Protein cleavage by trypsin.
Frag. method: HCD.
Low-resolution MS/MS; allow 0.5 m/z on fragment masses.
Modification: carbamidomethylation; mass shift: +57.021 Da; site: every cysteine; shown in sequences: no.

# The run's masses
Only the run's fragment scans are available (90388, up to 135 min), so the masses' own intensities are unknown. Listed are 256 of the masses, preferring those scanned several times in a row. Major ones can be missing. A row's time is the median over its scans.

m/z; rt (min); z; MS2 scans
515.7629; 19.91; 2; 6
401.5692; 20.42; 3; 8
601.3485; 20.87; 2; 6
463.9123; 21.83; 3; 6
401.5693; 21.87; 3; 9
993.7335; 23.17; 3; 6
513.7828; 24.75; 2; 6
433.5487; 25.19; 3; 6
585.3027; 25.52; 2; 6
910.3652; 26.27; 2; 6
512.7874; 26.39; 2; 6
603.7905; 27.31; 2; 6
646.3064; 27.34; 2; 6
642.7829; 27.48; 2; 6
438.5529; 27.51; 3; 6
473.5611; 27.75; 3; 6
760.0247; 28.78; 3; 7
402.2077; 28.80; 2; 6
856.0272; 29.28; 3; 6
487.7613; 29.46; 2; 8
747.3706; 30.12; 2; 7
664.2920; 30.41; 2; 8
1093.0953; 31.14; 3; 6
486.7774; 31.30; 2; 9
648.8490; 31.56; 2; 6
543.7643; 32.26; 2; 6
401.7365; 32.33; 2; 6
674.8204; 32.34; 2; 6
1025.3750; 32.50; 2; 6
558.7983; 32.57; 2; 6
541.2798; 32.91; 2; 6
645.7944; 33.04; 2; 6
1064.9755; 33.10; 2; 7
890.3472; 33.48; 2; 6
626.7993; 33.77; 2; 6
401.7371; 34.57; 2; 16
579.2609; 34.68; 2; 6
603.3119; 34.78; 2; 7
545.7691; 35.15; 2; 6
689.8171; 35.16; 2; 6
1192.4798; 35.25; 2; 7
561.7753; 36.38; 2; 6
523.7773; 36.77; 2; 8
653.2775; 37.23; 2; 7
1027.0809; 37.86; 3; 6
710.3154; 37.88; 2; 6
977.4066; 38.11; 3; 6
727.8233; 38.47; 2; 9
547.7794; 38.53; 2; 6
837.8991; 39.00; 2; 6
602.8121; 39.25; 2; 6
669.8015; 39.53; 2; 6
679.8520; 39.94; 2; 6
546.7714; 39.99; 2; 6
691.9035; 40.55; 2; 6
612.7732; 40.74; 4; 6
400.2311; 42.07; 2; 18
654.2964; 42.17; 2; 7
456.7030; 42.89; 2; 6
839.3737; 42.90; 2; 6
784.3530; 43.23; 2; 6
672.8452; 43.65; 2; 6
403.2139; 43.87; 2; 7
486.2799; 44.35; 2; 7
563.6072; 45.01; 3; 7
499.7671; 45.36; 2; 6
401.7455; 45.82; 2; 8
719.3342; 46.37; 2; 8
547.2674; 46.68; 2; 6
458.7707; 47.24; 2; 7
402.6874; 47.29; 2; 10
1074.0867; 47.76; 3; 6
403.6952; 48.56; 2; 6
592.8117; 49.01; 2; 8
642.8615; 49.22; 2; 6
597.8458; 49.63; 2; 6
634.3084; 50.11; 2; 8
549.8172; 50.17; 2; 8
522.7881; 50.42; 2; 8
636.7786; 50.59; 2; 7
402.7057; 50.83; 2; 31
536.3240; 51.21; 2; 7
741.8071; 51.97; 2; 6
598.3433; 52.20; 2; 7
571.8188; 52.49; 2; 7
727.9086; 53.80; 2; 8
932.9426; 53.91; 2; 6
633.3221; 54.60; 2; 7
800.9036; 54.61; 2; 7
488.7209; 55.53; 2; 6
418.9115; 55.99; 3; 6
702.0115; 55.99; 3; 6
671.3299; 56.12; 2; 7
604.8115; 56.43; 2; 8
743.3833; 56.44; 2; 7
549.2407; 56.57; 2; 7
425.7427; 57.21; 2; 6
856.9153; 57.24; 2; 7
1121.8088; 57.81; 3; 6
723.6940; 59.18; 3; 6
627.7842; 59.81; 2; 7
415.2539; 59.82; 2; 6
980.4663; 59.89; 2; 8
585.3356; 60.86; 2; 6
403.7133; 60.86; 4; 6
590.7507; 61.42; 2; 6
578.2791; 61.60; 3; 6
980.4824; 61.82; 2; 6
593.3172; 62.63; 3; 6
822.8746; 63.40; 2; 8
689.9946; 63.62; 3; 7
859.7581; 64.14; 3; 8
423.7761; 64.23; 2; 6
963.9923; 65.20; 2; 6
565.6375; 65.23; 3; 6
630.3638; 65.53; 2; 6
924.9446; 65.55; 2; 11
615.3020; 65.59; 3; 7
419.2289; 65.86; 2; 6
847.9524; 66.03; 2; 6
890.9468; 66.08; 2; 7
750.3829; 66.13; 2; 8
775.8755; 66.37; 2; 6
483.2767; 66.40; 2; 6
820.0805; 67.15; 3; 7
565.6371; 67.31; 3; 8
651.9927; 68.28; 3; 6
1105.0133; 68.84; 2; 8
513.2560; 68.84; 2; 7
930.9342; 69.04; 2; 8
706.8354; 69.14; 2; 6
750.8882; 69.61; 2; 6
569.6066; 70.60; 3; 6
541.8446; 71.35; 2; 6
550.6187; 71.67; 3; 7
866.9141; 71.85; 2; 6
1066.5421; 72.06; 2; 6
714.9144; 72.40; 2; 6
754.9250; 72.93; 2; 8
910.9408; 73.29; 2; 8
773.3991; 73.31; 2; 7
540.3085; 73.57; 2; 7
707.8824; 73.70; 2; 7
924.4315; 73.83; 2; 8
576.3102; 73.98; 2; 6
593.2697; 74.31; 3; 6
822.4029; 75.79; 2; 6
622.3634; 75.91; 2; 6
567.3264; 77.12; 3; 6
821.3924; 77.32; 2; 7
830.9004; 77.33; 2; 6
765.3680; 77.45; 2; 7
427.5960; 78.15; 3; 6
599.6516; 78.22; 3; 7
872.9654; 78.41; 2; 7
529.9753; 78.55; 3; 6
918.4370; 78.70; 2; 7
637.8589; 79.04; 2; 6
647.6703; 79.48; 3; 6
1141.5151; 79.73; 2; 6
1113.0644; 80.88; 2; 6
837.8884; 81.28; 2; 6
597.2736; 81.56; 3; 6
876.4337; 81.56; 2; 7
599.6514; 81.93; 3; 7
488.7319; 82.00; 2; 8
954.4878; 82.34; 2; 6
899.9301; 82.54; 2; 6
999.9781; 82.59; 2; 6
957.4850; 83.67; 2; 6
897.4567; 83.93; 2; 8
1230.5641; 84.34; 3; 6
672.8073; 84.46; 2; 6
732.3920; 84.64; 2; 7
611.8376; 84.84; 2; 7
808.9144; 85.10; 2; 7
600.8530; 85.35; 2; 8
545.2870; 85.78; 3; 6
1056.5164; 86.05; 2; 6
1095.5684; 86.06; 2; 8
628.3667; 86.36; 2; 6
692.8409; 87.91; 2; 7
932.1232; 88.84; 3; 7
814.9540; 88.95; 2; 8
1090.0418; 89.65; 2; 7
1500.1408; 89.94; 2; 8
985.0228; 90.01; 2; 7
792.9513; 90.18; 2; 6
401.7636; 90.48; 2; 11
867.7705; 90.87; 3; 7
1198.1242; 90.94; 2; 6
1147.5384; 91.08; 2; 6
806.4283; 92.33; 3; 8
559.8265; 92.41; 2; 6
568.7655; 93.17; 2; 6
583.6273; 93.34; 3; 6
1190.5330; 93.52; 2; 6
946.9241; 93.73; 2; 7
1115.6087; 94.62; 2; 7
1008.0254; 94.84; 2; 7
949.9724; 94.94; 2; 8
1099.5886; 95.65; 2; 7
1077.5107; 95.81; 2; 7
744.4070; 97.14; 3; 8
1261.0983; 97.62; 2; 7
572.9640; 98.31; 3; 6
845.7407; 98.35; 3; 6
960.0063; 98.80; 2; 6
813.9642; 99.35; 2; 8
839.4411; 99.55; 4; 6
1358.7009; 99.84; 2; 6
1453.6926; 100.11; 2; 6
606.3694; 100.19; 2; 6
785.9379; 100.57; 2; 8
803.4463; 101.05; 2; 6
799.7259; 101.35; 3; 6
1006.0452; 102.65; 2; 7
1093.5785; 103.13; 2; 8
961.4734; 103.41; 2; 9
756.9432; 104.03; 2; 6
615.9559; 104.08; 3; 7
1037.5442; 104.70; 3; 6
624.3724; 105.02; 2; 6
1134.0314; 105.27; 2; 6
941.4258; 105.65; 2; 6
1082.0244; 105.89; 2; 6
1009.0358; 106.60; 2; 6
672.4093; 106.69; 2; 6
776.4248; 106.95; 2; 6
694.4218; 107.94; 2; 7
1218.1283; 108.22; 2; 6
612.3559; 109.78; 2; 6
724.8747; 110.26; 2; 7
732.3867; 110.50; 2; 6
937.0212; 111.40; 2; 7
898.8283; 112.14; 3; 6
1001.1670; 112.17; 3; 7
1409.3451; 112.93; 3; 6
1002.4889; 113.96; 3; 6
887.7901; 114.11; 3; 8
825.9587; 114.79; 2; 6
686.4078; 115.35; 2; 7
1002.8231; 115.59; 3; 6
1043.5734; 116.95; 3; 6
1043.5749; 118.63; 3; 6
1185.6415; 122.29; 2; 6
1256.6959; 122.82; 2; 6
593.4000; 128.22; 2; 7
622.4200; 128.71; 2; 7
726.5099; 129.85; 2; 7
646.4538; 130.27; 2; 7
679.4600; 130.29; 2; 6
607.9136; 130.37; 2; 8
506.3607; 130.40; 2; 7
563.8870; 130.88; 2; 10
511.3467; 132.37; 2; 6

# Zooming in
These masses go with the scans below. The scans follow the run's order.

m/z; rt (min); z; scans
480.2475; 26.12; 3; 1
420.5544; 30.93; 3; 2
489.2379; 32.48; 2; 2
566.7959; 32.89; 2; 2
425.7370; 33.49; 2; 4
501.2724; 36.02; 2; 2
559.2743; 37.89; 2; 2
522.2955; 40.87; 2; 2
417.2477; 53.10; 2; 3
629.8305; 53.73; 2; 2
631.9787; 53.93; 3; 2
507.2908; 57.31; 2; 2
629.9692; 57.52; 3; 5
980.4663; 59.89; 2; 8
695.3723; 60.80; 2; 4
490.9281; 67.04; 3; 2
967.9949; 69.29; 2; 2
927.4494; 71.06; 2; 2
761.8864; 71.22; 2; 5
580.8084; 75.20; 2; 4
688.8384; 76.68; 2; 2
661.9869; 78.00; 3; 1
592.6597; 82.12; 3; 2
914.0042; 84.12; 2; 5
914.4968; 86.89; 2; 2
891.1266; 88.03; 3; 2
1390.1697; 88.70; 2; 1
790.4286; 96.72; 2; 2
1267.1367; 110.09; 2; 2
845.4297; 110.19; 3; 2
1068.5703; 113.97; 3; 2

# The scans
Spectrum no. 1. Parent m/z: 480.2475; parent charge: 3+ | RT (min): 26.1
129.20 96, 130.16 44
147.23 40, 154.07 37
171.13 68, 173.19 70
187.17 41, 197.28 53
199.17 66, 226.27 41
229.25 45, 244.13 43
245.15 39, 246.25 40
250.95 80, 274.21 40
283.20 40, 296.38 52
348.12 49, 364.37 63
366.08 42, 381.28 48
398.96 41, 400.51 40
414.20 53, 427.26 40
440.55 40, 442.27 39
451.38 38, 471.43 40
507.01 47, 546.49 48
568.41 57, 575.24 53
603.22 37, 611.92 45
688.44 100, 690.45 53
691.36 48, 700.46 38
Interpretation: ESPLHGTQNTINK
Confidence: 30%
Ions assigned: 507.01 y9++, 611.92 y11++, 147.23 y1, 427.26 b4

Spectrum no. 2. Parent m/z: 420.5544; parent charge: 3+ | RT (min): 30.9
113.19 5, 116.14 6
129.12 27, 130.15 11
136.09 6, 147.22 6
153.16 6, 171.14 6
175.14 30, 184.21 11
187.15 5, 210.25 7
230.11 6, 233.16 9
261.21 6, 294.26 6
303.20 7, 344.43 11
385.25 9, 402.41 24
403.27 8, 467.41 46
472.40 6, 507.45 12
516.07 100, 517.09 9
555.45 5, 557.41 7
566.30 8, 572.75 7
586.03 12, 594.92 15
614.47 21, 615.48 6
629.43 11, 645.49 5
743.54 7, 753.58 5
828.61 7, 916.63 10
Interpretation: AGTPYRPDNLR
Confidence: 99%
Ions assigned: 516.07 y8++, 467.41 y7++, 175.14 y1, 129.12 b2, 402.41 y3, 614.47 y5, 594.92 y10++, 586.03 y10-H2O++, 344.43 y8+++, 629.43 b6-NH3, 916.63 y7-NH3, 385.25 y3-NH3, 403.27 y3 M+1, 566.30 y9++, 557.41 y9-H2O++, 743.54 b7, 230.11 b3, 136.09 imm. Y, 472.40 b5-H2O, 615.48 y5 M+1, 753.58 y6-NH3

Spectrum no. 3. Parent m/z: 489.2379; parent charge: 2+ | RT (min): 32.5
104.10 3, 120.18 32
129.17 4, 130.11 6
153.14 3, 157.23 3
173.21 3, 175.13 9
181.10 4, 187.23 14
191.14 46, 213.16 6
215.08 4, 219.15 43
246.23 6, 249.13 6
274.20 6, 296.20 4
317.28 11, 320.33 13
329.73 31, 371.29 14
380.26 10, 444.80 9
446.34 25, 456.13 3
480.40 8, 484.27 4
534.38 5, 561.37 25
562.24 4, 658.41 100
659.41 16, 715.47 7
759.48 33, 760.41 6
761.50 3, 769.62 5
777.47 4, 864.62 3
Interpretation: AFTPDEAAR
Confidence: 99%
Ions assigned: 658.41 y6, 191.14 a2, 219.15 b2, 759.48 y7, 120.18 imm. F, 329.73 y6++, 561.37 y5, 446.34 y4, 659.41 y6 M+1, 371.29 y7-H2O++, 320.33 b3, 317.28 y3, 380.26 y7++, 175.13 y1, 444.80 y8-H2O++, 480.40 parent-H2O++, 760.41 y7 M+1, 246.23 y2, 562.24 y5 M+1, 157.23 y1-H2O

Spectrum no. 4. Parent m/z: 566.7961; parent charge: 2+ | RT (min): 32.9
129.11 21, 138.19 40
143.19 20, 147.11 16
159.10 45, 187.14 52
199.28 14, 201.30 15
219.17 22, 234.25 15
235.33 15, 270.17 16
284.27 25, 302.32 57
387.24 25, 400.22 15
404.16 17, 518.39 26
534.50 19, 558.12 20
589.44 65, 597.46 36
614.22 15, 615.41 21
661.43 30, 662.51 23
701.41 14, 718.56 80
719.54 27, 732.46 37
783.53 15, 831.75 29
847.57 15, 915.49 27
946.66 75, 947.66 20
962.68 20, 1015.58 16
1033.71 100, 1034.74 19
Interpretation: VSDLEANAVSK
Confidence: 99%
Ions assigned: 1033.71 y10, 718.56 y7, 946.66 y9, 589.44 y6, 302.32 b3, 187.14 b2, 597.46 b6-H2O, 831.75 y8, 719.54 y7 M+1, 518.39 y5, 284.27 b3-H2O, 615.41 b6, 947.66 y9 M+1, 558.12 parent-H2O++, 1034.74 y10 M+1, 1015.58 y10-H2O, 783.53 b8-NH3, 234.25 y2, 701.41 y7-NH3 or a7

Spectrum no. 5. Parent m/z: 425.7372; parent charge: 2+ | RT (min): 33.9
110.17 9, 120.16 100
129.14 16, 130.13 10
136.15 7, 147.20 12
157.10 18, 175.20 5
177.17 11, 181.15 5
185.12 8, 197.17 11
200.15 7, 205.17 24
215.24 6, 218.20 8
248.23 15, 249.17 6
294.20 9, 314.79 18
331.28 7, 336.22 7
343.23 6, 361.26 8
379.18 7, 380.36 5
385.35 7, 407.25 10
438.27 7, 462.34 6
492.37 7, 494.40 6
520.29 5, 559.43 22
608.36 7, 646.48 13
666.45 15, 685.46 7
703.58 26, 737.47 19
Interpretation: FGSPTITK
Confidence: 99%
Ions assigned: 703.58 y7, 205.17 b2, 559.43 y5, 314.79 y6-H2O++, 129.14 y1-H2O, 248.23 y2, 646.48 y6, 147.20 y1, 177.17 a2, 361.26 y3, 685.46 y7-H2O

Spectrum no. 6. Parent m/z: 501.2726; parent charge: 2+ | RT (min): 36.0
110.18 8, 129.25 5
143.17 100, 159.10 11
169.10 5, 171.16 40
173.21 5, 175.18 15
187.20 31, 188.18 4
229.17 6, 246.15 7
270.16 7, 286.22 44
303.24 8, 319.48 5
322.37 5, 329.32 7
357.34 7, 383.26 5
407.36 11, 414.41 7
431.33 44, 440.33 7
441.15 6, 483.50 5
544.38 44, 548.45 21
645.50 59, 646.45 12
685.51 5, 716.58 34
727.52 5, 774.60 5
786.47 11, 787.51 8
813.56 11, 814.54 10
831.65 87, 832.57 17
Interpretation: GLDATIQQR
Confidence: 99%
Ions assigned: 143.17 a2, 831.65 y7, 645.50 y5, 286.22 b3, 544.38 y4, 431.33 y3, 171.16 b2, 716.58 y6, 832.57 y7 M+1, 175.18 y1, 646.45 y5 M+1, 813.56 y7-H2O, 407.36 y7-H2O++, 303.24 y2, 440.33 b5-H2O, 329.32 a4, 357.34 b4

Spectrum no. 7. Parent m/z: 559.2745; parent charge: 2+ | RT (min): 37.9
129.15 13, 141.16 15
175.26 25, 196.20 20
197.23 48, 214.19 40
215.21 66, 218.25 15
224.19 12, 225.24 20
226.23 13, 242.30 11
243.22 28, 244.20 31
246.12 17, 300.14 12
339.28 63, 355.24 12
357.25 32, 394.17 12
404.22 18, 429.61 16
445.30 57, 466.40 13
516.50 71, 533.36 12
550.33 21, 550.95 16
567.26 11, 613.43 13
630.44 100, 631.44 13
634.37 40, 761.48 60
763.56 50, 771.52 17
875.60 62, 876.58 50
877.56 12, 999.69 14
Interpretation: ELNMNAGNVR
Confidence: 99%
Ions assigned: 630.44 y6, 516.50 y5, 215.21 a2, 339.28 b3-H2O, 875.60 y8, 761.48 y7, 445.30 y4, 357.25 b3, 243.22 b2, 175.26 y1, 550.33 parent-H2O++, 225.24 b2-H2O, 613.43 y6-NH3, 631.44 y6 M+1

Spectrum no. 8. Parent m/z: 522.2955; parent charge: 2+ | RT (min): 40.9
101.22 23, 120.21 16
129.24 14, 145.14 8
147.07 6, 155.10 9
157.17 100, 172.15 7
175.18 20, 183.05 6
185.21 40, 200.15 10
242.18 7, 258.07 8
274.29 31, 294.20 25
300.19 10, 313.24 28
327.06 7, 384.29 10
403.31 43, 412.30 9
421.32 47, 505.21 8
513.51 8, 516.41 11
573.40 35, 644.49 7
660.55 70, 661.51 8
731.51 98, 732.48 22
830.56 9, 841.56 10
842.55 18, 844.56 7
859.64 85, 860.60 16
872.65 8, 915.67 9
Interpretation: AIQASGIEVR
Confidence: 99%
Ions assigned: 157.17 a2, 731.51 y7, 859.64 y8, 660.55 y6, 421.32 y8-H2O++, 403.31 y3, 185.21 b2, 573.40 y5, 274.29 y2, 313.24 b3, 732.48 y7 M+1, 175.18 y1, 842.55 y8-NH3, 860.60 y8 M+1, 516.41 y4, 384.29 b4, 841.56 y8-H2O or a9, 513.51 parent-H2O++, 661.51 y6 M+1

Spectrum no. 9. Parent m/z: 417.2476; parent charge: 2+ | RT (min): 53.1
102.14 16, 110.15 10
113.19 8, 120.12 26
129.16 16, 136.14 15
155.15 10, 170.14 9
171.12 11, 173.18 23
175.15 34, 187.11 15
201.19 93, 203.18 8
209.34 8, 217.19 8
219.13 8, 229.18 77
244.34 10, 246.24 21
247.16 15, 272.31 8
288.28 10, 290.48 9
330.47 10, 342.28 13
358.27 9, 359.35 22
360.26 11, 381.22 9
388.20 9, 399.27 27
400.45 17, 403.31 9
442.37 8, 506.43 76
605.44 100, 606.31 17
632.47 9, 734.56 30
Interpretation: VEVFLAR
Confidence: 99%
Ions assigned: 605.44 y5, 201.19 a2, 229.18 b2, 506.43 y4, 175.15 y1, 734.56 y6, 120.12 imm. F, 359.35 y3, 246.24 y2, 606.31 y5 M+1, 342.28 y3-NH3

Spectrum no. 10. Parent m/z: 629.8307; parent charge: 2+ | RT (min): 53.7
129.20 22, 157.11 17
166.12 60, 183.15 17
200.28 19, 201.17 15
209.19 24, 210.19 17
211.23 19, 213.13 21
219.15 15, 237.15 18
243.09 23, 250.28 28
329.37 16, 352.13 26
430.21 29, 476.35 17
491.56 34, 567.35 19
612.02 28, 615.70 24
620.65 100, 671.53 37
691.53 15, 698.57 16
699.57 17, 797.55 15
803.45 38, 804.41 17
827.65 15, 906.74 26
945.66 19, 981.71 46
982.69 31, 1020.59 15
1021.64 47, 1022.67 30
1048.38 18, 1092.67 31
Interpretation: NYPGGVAGLPSAR
Confidence: 90%
Ions assigned: 620.65 parent-H2O++, 981.71 y11, 671.53 y7, 491.56 y11++, 982.69 y11 M+1, 430.21 y4, 250.28 a2, 157.11 y1-H2O, 699.57 b8-NH3, 698.57 b8-H2O, 827.65 y9

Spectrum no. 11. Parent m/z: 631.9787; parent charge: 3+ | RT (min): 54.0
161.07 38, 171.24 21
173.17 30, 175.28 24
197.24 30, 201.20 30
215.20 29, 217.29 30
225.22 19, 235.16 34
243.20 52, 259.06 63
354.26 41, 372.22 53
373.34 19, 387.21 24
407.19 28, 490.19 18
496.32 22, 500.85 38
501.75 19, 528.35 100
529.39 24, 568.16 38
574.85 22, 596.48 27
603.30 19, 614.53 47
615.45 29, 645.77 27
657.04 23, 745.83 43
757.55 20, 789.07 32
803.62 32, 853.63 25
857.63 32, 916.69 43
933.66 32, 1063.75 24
Interpretation: TSESLSM[+15.9949]GDLTLDPQKR
Confidence: 90%
Ions assigned: 528.35 y4, 745.83 y13++, 161.07 a2, 789.07 y14++, 857.63 y7, 645.77 y11++, 853.63 y15++, 175.28 y1, 387.21 b4-H2O, 529.39 y4 M+1, 490.19 a5

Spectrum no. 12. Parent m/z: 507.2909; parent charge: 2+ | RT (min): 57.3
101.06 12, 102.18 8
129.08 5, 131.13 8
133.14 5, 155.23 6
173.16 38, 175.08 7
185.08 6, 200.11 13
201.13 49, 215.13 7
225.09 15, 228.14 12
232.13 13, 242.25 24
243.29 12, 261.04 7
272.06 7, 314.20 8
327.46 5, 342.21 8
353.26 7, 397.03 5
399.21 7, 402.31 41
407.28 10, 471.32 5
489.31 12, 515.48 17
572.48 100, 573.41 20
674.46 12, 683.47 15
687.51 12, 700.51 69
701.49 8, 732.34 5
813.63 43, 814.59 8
Interpretation: AELQGLGLGR
Confidence: 99%
Ions assigned: 572.48 y6, 700.51 y7, 201.13 b2, 813.63 y8, 402.31 y4, 173.16 a2, 573.41 y6 M+1, 515.48 y5, 683.47 y7-NH3, 232.13 y2, 407.28 y8++, 701.49 y7 M+1, 314.20 b3, 814.59 y8 M+1, 215.13 y2-NH3, 175.08 y1, 471.32 a5

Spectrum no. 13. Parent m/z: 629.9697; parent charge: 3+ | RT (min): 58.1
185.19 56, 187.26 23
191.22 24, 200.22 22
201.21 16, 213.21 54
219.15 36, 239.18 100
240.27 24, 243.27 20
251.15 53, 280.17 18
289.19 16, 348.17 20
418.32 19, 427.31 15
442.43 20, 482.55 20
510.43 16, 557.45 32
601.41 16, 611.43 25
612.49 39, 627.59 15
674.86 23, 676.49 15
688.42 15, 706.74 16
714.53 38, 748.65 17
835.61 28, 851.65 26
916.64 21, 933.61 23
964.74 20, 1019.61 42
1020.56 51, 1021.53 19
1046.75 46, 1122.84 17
Interpretation: M[+15.9949]AEEAAM[+15.9949]SAIHSPLLER
Confidence: 99%
Ions assigned: 714.53 y6, 219.15 b2, 557.45 y15+++, 835.61 y15++, 851.65 y7, 191.22 a2, 964.74 y8, 348.17 b3, 1122.84 y10, 601.41 b6-H2O, 706.74 y13++, 427.31 b8++, 627.59 y5

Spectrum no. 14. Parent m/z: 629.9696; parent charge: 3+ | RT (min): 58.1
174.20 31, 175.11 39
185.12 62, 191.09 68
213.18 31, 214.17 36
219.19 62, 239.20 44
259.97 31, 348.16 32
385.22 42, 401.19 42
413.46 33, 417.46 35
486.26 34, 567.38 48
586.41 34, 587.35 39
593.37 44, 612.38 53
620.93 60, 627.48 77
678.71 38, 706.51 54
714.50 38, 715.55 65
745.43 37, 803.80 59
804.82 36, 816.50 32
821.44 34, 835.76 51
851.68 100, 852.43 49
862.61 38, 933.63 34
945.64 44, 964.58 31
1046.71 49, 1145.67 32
The same precursor as scan 13 and at about the same time. Shared peaks include that scan's b2, b3, y5, y6, y7, y8, y13++ and y15++.
Interpretation: M[+15.9949]AEEAAM[+15.9949]SAIHSPLLER
Confidence: 99%
Ions assigned: 851.68 y7, 627.48 y5, 191.09 a2, 219.19 b2, 706.51 y13++, 835.76 y15++, 175.11 y1, 714.50 y6, 417.46 y3, 348.16 b3, 964.58 y8

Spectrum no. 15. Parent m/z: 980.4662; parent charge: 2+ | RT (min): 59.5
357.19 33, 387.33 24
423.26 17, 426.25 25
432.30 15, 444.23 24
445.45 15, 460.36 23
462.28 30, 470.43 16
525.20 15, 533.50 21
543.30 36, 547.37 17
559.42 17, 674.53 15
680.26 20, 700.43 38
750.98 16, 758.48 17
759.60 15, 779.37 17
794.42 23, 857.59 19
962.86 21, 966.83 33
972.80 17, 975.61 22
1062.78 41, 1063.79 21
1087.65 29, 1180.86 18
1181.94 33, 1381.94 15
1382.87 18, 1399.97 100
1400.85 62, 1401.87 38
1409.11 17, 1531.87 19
Interpretation: TTGSDVPTNDDVQAGDVLR
Confidence: 99%
Ions assigned: 1399.97 y13, 1400.85 y13 M+1, 700.43 y13++, 543.30 b6-H2O, 462.28 b5, 1087.65 y10, 444.23 b5-H2O, 387.33 y3, 857.59 y8, 559.42 y5, 758.48 y7

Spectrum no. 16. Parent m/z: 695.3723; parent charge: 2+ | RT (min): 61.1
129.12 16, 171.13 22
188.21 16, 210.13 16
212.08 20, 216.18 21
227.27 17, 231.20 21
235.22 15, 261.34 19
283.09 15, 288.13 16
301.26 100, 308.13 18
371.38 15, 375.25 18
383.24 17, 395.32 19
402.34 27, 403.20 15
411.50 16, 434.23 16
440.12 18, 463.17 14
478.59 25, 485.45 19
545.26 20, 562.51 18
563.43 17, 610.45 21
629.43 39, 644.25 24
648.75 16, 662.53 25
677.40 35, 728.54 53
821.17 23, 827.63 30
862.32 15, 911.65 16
Interpretation: EFGTQVVAGVTPGK
Confidence: 90%
Ions assigned: 301.26 y3, 728.54 y8, 629.43 y7, 827.63 y9, 402.34 y4, 662.53 b6, 478.59 y10++, 545.26 b5-H2O, 129.12 y1-H2O

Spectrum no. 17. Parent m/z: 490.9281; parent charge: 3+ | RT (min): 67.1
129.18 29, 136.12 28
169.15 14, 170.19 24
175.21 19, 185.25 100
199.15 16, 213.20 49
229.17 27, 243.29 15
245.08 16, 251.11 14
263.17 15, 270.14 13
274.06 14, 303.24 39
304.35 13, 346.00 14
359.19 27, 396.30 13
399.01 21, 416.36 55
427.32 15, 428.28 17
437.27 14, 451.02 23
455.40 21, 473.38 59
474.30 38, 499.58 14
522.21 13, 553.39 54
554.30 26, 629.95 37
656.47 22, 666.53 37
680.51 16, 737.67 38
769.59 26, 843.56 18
Interpretation: LVGADDYALHLAGR
Confidence: 99%
Ions assigned: 185.25 a2, 416.36 y4, 553.39 y5, 213.20 b2, 303.24 y3, 737.67 y7, 629.95 y12++, 666.53 y6, 136.12 imm. Y, 554.30 y5 M+1, 451.02 y8++ or b9-H2O++, 175.21 y1, 270.14 b3

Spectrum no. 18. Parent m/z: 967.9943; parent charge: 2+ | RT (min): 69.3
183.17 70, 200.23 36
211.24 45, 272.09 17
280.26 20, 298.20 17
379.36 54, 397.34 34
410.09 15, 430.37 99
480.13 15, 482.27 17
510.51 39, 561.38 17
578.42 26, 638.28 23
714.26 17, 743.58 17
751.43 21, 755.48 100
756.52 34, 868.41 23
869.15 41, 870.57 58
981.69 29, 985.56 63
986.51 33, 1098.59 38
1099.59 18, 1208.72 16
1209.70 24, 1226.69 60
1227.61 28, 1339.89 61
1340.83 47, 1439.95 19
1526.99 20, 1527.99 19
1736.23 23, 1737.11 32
Interpretation: AQPISVIQIDDPNNPGEK
Confidence: 99%
Ions assigned: 755.48 y7, 430.37 y4, 183.17 b2-NH3, 985.56 y9, 1339.89 y12, 1226.69 y11, 870.57 y8, 1340.83 y12 M+1, 1098.59 y10, 200.23 b2, 756.52 y7 M+1, 986.51 y9 M+1, 1227.61 y11 M+1, 578.42 b6-H2O, 1209.70 y11-NH3, 868.41 y16++, 280.26 b3-NH3, 1099.59 y10 M+1, 1208.72 y11-H2O

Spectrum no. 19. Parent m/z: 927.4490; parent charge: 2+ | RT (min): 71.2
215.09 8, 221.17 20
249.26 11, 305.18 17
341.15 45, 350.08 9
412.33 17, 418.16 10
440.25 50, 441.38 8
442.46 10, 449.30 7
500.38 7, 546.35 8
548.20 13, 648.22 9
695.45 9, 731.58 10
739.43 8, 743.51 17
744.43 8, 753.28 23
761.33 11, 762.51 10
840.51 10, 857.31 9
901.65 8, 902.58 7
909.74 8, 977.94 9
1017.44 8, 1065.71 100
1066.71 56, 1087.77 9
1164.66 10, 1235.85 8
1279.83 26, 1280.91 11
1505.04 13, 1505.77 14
Interpretation: TFTPQDVPEGSYNLTGK
Confidence: 99%
Ions assigned: 1065.71 y10, 1066.71 y10 M+1, 1279.83 y12, 753.28 y14++, 221.17 a2, 305.18 y3, 1505.04 y14, 249.26 b2, 1280.91 y12 M+1, 761.33 a7, 1164.66 y11, 418.16 y4, 695.45 y6, 350.08 b3

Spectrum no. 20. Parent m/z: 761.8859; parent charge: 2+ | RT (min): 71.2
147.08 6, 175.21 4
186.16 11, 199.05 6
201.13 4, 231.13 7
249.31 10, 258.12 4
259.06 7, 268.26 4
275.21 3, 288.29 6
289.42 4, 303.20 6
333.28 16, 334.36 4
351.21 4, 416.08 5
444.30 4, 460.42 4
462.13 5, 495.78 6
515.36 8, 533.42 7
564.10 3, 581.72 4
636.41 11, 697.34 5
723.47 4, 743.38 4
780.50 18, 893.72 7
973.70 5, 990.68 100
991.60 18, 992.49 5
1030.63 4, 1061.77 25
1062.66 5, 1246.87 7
Interpretation: EFGQAPLGSSFVQR
Confidence: 99%
Ions assigned: 990.68 y9, 1061.77 y10, 780.50 y7, 991.60 y9 M+1, 636.41 y5, 249.31 a2, 515.36 b5-H2O, 259.06 b2-H2O, 1246.87 y12, 533.42 b5, 893.72 y8, 303.20 y2, 1062.66 y10 M+1, 462.13 b4, 973.70 y9-NH3, 444.30 b4-H2O, 175.21 y1, 743.38 b7, 723.47 y6

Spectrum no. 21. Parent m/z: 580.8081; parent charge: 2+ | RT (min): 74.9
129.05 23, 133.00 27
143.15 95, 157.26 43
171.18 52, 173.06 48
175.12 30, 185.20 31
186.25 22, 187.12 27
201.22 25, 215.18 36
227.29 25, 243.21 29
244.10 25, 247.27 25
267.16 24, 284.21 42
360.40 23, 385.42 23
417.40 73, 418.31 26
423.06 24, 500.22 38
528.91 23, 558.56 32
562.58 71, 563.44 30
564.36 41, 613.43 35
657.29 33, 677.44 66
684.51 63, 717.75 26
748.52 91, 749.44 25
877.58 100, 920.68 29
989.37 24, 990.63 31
Interpretation: GILEALM[+15.9949]GNAR
Confidence: 99%
Ions assigned: 877.58 y8, 143.15 a2, 748.52 y7, 417.40 y4, 677.44 y6, 171.18 b2, 157.26 y1-H2O, 284.21 b3, 564.36 y5, 990.63 y9, 175.12 y1, 418.31 y4 M+1, 749.44 y7 M+1, 385.42 a4, 360.40 y3

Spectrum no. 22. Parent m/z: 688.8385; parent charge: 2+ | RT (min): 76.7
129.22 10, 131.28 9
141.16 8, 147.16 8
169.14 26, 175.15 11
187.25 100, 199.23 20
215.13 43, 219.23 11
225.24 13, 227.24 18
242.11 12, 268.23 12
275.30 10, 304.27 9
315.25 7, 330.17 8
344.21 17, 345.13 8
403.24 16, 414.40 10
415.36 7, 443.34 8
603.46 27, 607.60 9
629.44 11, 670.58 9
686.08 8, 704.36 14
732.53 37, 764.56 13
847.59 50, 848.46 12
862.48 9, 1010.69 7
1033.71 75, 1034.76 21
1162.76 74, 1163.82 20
Interpretation: TLEWDESIVER
Confidence: 99%
Ions assigned: 187.25 a2, 1033.71 y8, 1162.76 y9, 847.59 y7, 215.13 b2, 732.53 y6, 603.46 y5, 1034.76 y8 M+1, 1163.82 y9 M+1, 344.21 b3, 403.24 y3, 848.46 y7 M+1, 175.15 y1, 629.44 y10-H2O++, 304.27 y2

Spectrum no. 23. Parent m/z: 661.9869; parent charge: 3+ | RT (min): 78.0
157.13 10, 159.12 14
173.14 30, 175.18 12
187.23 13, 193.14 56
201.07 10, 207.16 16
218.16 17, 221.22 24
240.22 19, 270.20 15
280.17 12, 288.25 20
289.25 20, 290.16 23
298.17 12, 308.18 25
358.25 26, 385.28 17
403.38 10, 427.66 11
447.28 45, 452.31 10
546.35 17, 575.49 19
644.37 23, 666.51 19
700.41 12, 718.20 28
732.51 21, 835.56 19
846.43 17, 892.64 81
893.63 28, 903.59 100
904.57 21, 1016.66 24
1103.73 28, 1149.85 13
Interpretation: EWSFGEVEKPETINYR
Confidence: 90%
Ions assigned: 892.64 y7, 893.63 y7 M+1, 718.20 y12++, 288.25 a2, 835.56 b7, 575.49 y9++, 666.51 y5, 385.28 b3-H2O, 159.12 imm. W, 1149.85 y9, 298.17 b2-H2O, 175.18 y1, 403.38 b3, 452.31 y3

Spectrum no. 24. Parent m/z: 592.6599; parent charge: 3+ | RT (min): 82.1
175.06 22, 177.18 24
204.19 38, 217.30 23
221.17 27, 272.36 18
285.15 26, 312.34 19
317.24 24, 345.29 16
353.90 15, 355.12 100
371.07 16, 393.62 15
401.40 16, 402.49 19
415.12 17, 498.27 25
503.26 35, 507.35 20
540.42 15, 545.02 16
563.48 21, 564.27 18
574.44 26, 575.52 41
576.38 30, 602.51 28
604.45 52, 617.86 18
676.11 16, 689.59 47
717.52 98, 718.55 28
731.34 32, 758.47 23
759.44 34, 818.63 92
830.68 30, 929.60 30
Interpretation: LPHAAGGLLQSEVDALGK
Confidence: 99%
Ions assigned: 717.52 b8, 818.63 y8, 604.45 b7, 204.19 y2, 503.26 y5, 731.34 y7, 830.68 b9, 929.60 y9-NH3, 602.51 y6, 718.55 b8 M+1, 317.24 y3, 175.06 b3++, 401.40 b4-H2O

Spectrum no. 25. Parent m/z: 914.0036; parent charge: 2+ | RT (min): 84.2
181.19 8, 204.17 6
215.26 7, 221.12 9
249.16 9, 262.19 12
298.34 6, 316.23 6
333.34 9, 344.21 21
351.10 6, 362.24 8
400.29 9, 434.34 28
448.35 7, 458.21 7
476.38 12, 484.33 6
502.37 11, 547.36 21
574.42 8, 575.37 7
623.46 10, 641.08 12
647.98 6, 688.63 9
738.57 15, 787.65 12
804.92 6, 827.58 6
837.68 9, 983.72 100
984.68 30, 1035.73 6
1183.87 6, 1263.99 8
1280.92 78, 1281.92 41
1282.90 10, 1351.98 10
Interpretation: ITFNAPTVPVVNNVDVK
Confidence: 98%
Ions assigned: 983.72 y9, 1280.92 y12, 1281.92 y12 M+1, 984.68 y9 M+1, 547.36 b5, 344.21 b3-H2O or y3-NH3, 641.08 y12++, 787.65 y7, 476.38 b4, 1351.98 y13, 688.63 y6, 574.42 y5, 362.24 b3, 1263.99 y12-NH3, 448.35 a4, 215.26 b2, 458.21 b4-H2O, 1183.87 y11, 827.58 b8-NH3

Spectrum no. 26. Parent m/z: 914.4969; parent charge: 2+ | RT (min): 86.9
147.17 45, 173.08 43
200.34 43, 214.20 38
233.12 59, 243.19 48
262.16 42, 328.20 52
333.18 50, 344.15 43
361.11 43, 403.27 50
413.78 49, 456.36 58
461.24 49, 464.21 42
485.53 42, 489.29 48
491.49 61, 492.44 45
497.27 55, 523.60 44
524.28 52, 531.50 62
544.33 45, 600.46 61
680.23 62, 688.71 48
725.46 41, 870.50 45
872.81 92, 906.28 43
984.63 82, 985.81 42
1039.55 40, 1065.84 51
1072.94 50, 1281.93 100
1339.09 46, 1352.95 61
Interpretation: unknown

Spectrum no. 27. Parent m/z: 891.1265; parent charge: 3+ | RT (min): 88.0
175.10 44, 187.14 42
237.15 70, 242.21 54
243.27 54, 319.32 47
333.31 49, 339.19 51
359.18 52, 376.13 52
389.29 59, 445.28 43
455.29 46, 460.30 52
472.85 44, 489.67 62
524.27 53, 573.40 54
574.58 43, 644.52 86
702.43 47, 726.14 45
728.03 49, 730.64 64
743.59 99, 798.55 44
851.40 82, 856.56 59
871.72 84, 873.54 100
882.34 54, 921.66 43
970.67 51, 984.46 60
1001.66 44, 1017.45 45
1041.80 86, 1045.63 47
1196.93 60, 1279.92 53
Interpretation: QQVISDNAAGANDTGSTAVQVALLTAR
Confidence: 90%
Ions assigned: 743.59 y7, 1041.80 y10, 644.52 y6, 871.72 y8, 851.40 b18++, 984.46 b10, 856.56 b8, 573.40 y5, 460.30 y4, 970.67 y9, 175.10 y1

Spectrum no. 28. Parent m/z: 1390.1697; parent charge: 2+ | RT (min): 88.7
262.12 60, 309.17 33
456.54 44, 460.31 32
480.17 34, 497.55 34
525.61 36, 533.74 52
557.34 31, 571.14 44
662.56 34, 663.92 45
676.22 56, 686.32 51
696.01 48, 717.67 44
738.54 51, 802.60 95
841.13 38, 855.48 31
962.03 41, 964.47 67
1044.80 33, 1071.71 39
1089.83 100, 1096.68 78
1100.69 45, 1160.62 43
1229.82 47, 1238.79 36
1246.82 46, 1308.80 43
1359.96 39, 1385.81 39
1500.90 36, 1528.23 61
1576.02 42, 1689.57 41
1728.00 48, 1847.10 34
Interpretation: not identified

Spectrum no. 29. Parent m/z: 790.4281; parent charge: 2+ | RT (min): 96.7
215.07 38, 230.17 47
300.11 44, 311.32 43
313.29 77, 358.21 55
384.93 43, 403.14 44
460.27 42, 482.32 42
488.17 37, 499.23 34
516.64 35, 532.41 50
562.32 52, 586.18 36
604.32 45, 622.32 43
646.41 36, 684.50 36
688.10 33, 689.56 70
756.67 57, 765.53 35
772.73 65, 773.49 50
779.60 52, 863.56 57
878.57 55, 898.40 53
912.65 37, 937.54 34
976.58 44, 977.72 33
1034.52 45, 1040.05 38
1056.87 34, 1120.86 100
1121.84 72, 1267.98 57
Interpretation: LAQFSGILQSLGM[+15.9949]AK
Confidence: 85%
Ions assigned: 313.29 b3, 863.56 y8, 604.32 b6, 976.58 y9, 622.32 y6, 460.27 b4, 977.72 y9 M+1

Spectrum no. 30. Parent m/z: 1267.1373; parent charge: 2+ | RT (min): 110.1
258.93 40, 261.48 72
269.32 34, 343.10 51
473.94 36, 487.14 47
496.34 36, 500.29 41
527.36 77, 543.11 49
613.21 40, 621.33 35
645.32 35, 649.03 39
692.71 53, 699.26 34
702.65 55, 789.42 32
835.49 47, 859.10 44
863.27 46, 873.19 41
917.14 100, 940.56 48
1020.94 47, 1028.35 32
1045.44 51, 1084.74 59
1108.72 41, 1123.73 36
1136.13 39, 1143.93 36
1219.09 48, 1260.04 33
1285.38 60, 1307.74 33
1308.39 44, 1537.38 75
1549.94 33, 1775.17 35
Interpretation: VVDQLFGPQGSVAQSVGGDAADFLR
Confidence: 90%
Ions assigned: 702.65 b6, 692.71 y6, 1020.94 y10, 1775.17 y18, 1549.94 y16

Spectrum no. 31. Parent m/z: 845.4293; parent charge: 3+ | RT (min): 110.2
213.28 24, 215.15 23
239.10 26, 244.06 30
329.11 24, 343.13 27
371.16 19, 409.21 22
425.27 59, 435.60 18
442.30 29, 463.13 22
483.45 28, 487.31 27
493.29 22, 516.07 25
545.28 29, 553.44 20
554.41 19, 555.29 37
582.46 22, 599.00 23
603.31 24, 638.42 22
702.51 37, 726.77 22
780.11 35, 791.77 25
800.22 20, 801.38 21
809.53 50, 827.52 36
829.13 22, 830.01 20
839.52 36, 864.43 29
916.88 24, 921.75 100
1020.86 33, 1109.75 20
Interpretation: VVDQLFGPQGSVAQSVGGDAADFLR picked at isotope +1
Confidence: 90%
Ions assigned: 921.75 b19++ or y9, 425.27 b4-NH3, 702.51 b6, 555.29 b5, 1020.86 y10, 442.30 b4, 864.43 y8, 916.88 y19++, 435.60 y3

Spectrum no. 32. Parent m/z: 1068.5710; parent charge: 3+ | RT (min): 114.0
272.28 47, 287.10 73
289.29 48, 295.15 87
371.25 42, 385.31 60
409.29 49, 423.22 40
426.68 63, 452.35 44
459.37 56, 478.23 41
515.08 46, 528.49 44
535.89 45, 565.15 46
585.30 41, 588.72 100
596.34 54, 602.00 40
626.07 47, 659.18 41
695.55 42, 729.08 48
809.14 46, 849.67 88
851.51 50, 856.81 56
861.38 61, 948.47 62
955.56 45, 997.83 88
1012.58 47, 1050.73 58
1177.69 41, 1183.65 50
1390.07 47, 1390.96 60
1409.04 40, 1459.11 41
Interpretation: no peptide assigned

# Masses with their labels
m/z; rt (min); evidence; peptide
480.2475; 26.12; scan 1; ESPLHGTQNTINK (only a guess)
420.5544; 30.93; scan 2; AGTPYRPDNLR
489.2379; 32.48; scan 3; AFTPDEAAR
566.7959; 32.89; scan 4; VSDLEANAVSK
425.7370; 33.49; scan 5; FGSPTITK
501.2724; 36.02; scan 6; GLDATIQQR
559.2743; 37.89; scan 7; ELNMNAGNVR
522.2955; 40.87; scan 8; AIQASGIEVR
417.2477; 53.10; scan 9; VEVFLAR
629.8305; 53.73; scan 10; NYPGGVAGLPSAR
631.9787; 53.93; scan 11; TSESLSM[+15.9949]GDLTLDPQKR
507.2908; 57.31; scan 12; AELQGLGLGR
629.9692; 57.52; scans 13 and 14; M[+15.9949]AEEAAM[+15.9949]SAIHSPLLER
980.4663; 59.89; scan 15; TTGSDVPTNDDVQAGDVLR
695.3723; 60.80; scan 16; EFGTQVVAGVTPGK
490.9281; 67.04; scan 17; LVGADDYALHLAGR
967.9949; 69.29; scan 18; AQPISVIQIDDPNNPGEK
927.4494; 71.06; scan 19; TFTPQDVPEGSYNLTGK
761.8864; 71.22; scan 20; EFGQAPLGSSFVQR
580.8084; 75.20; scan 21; GILEALM[+15.9949]GNAR
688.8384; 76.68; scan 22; TLEWDESIVER
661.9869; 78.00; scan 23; EWSFGEVEKPETINYR
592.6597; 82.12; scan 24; LPHAAGGLLQSEVDALGK
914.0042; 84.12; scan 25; ITFNAPTVPVVNNVDVK
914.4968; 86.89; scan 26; no label
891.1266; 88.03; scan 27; QQVISDNAAGANDTGSTAVQVALLTAR
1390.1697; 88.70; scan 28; no label
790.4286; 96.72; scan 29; LAQFSGILQSLGM[+15.9949]AK
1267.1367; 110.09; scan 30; VVDQLFGPQGSVAQSVGGDAADFLR
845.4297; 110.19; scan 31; VVDQLFGPQGSVAQSVGGDAADFLR picked at isotope +1
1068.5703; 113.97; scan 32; no label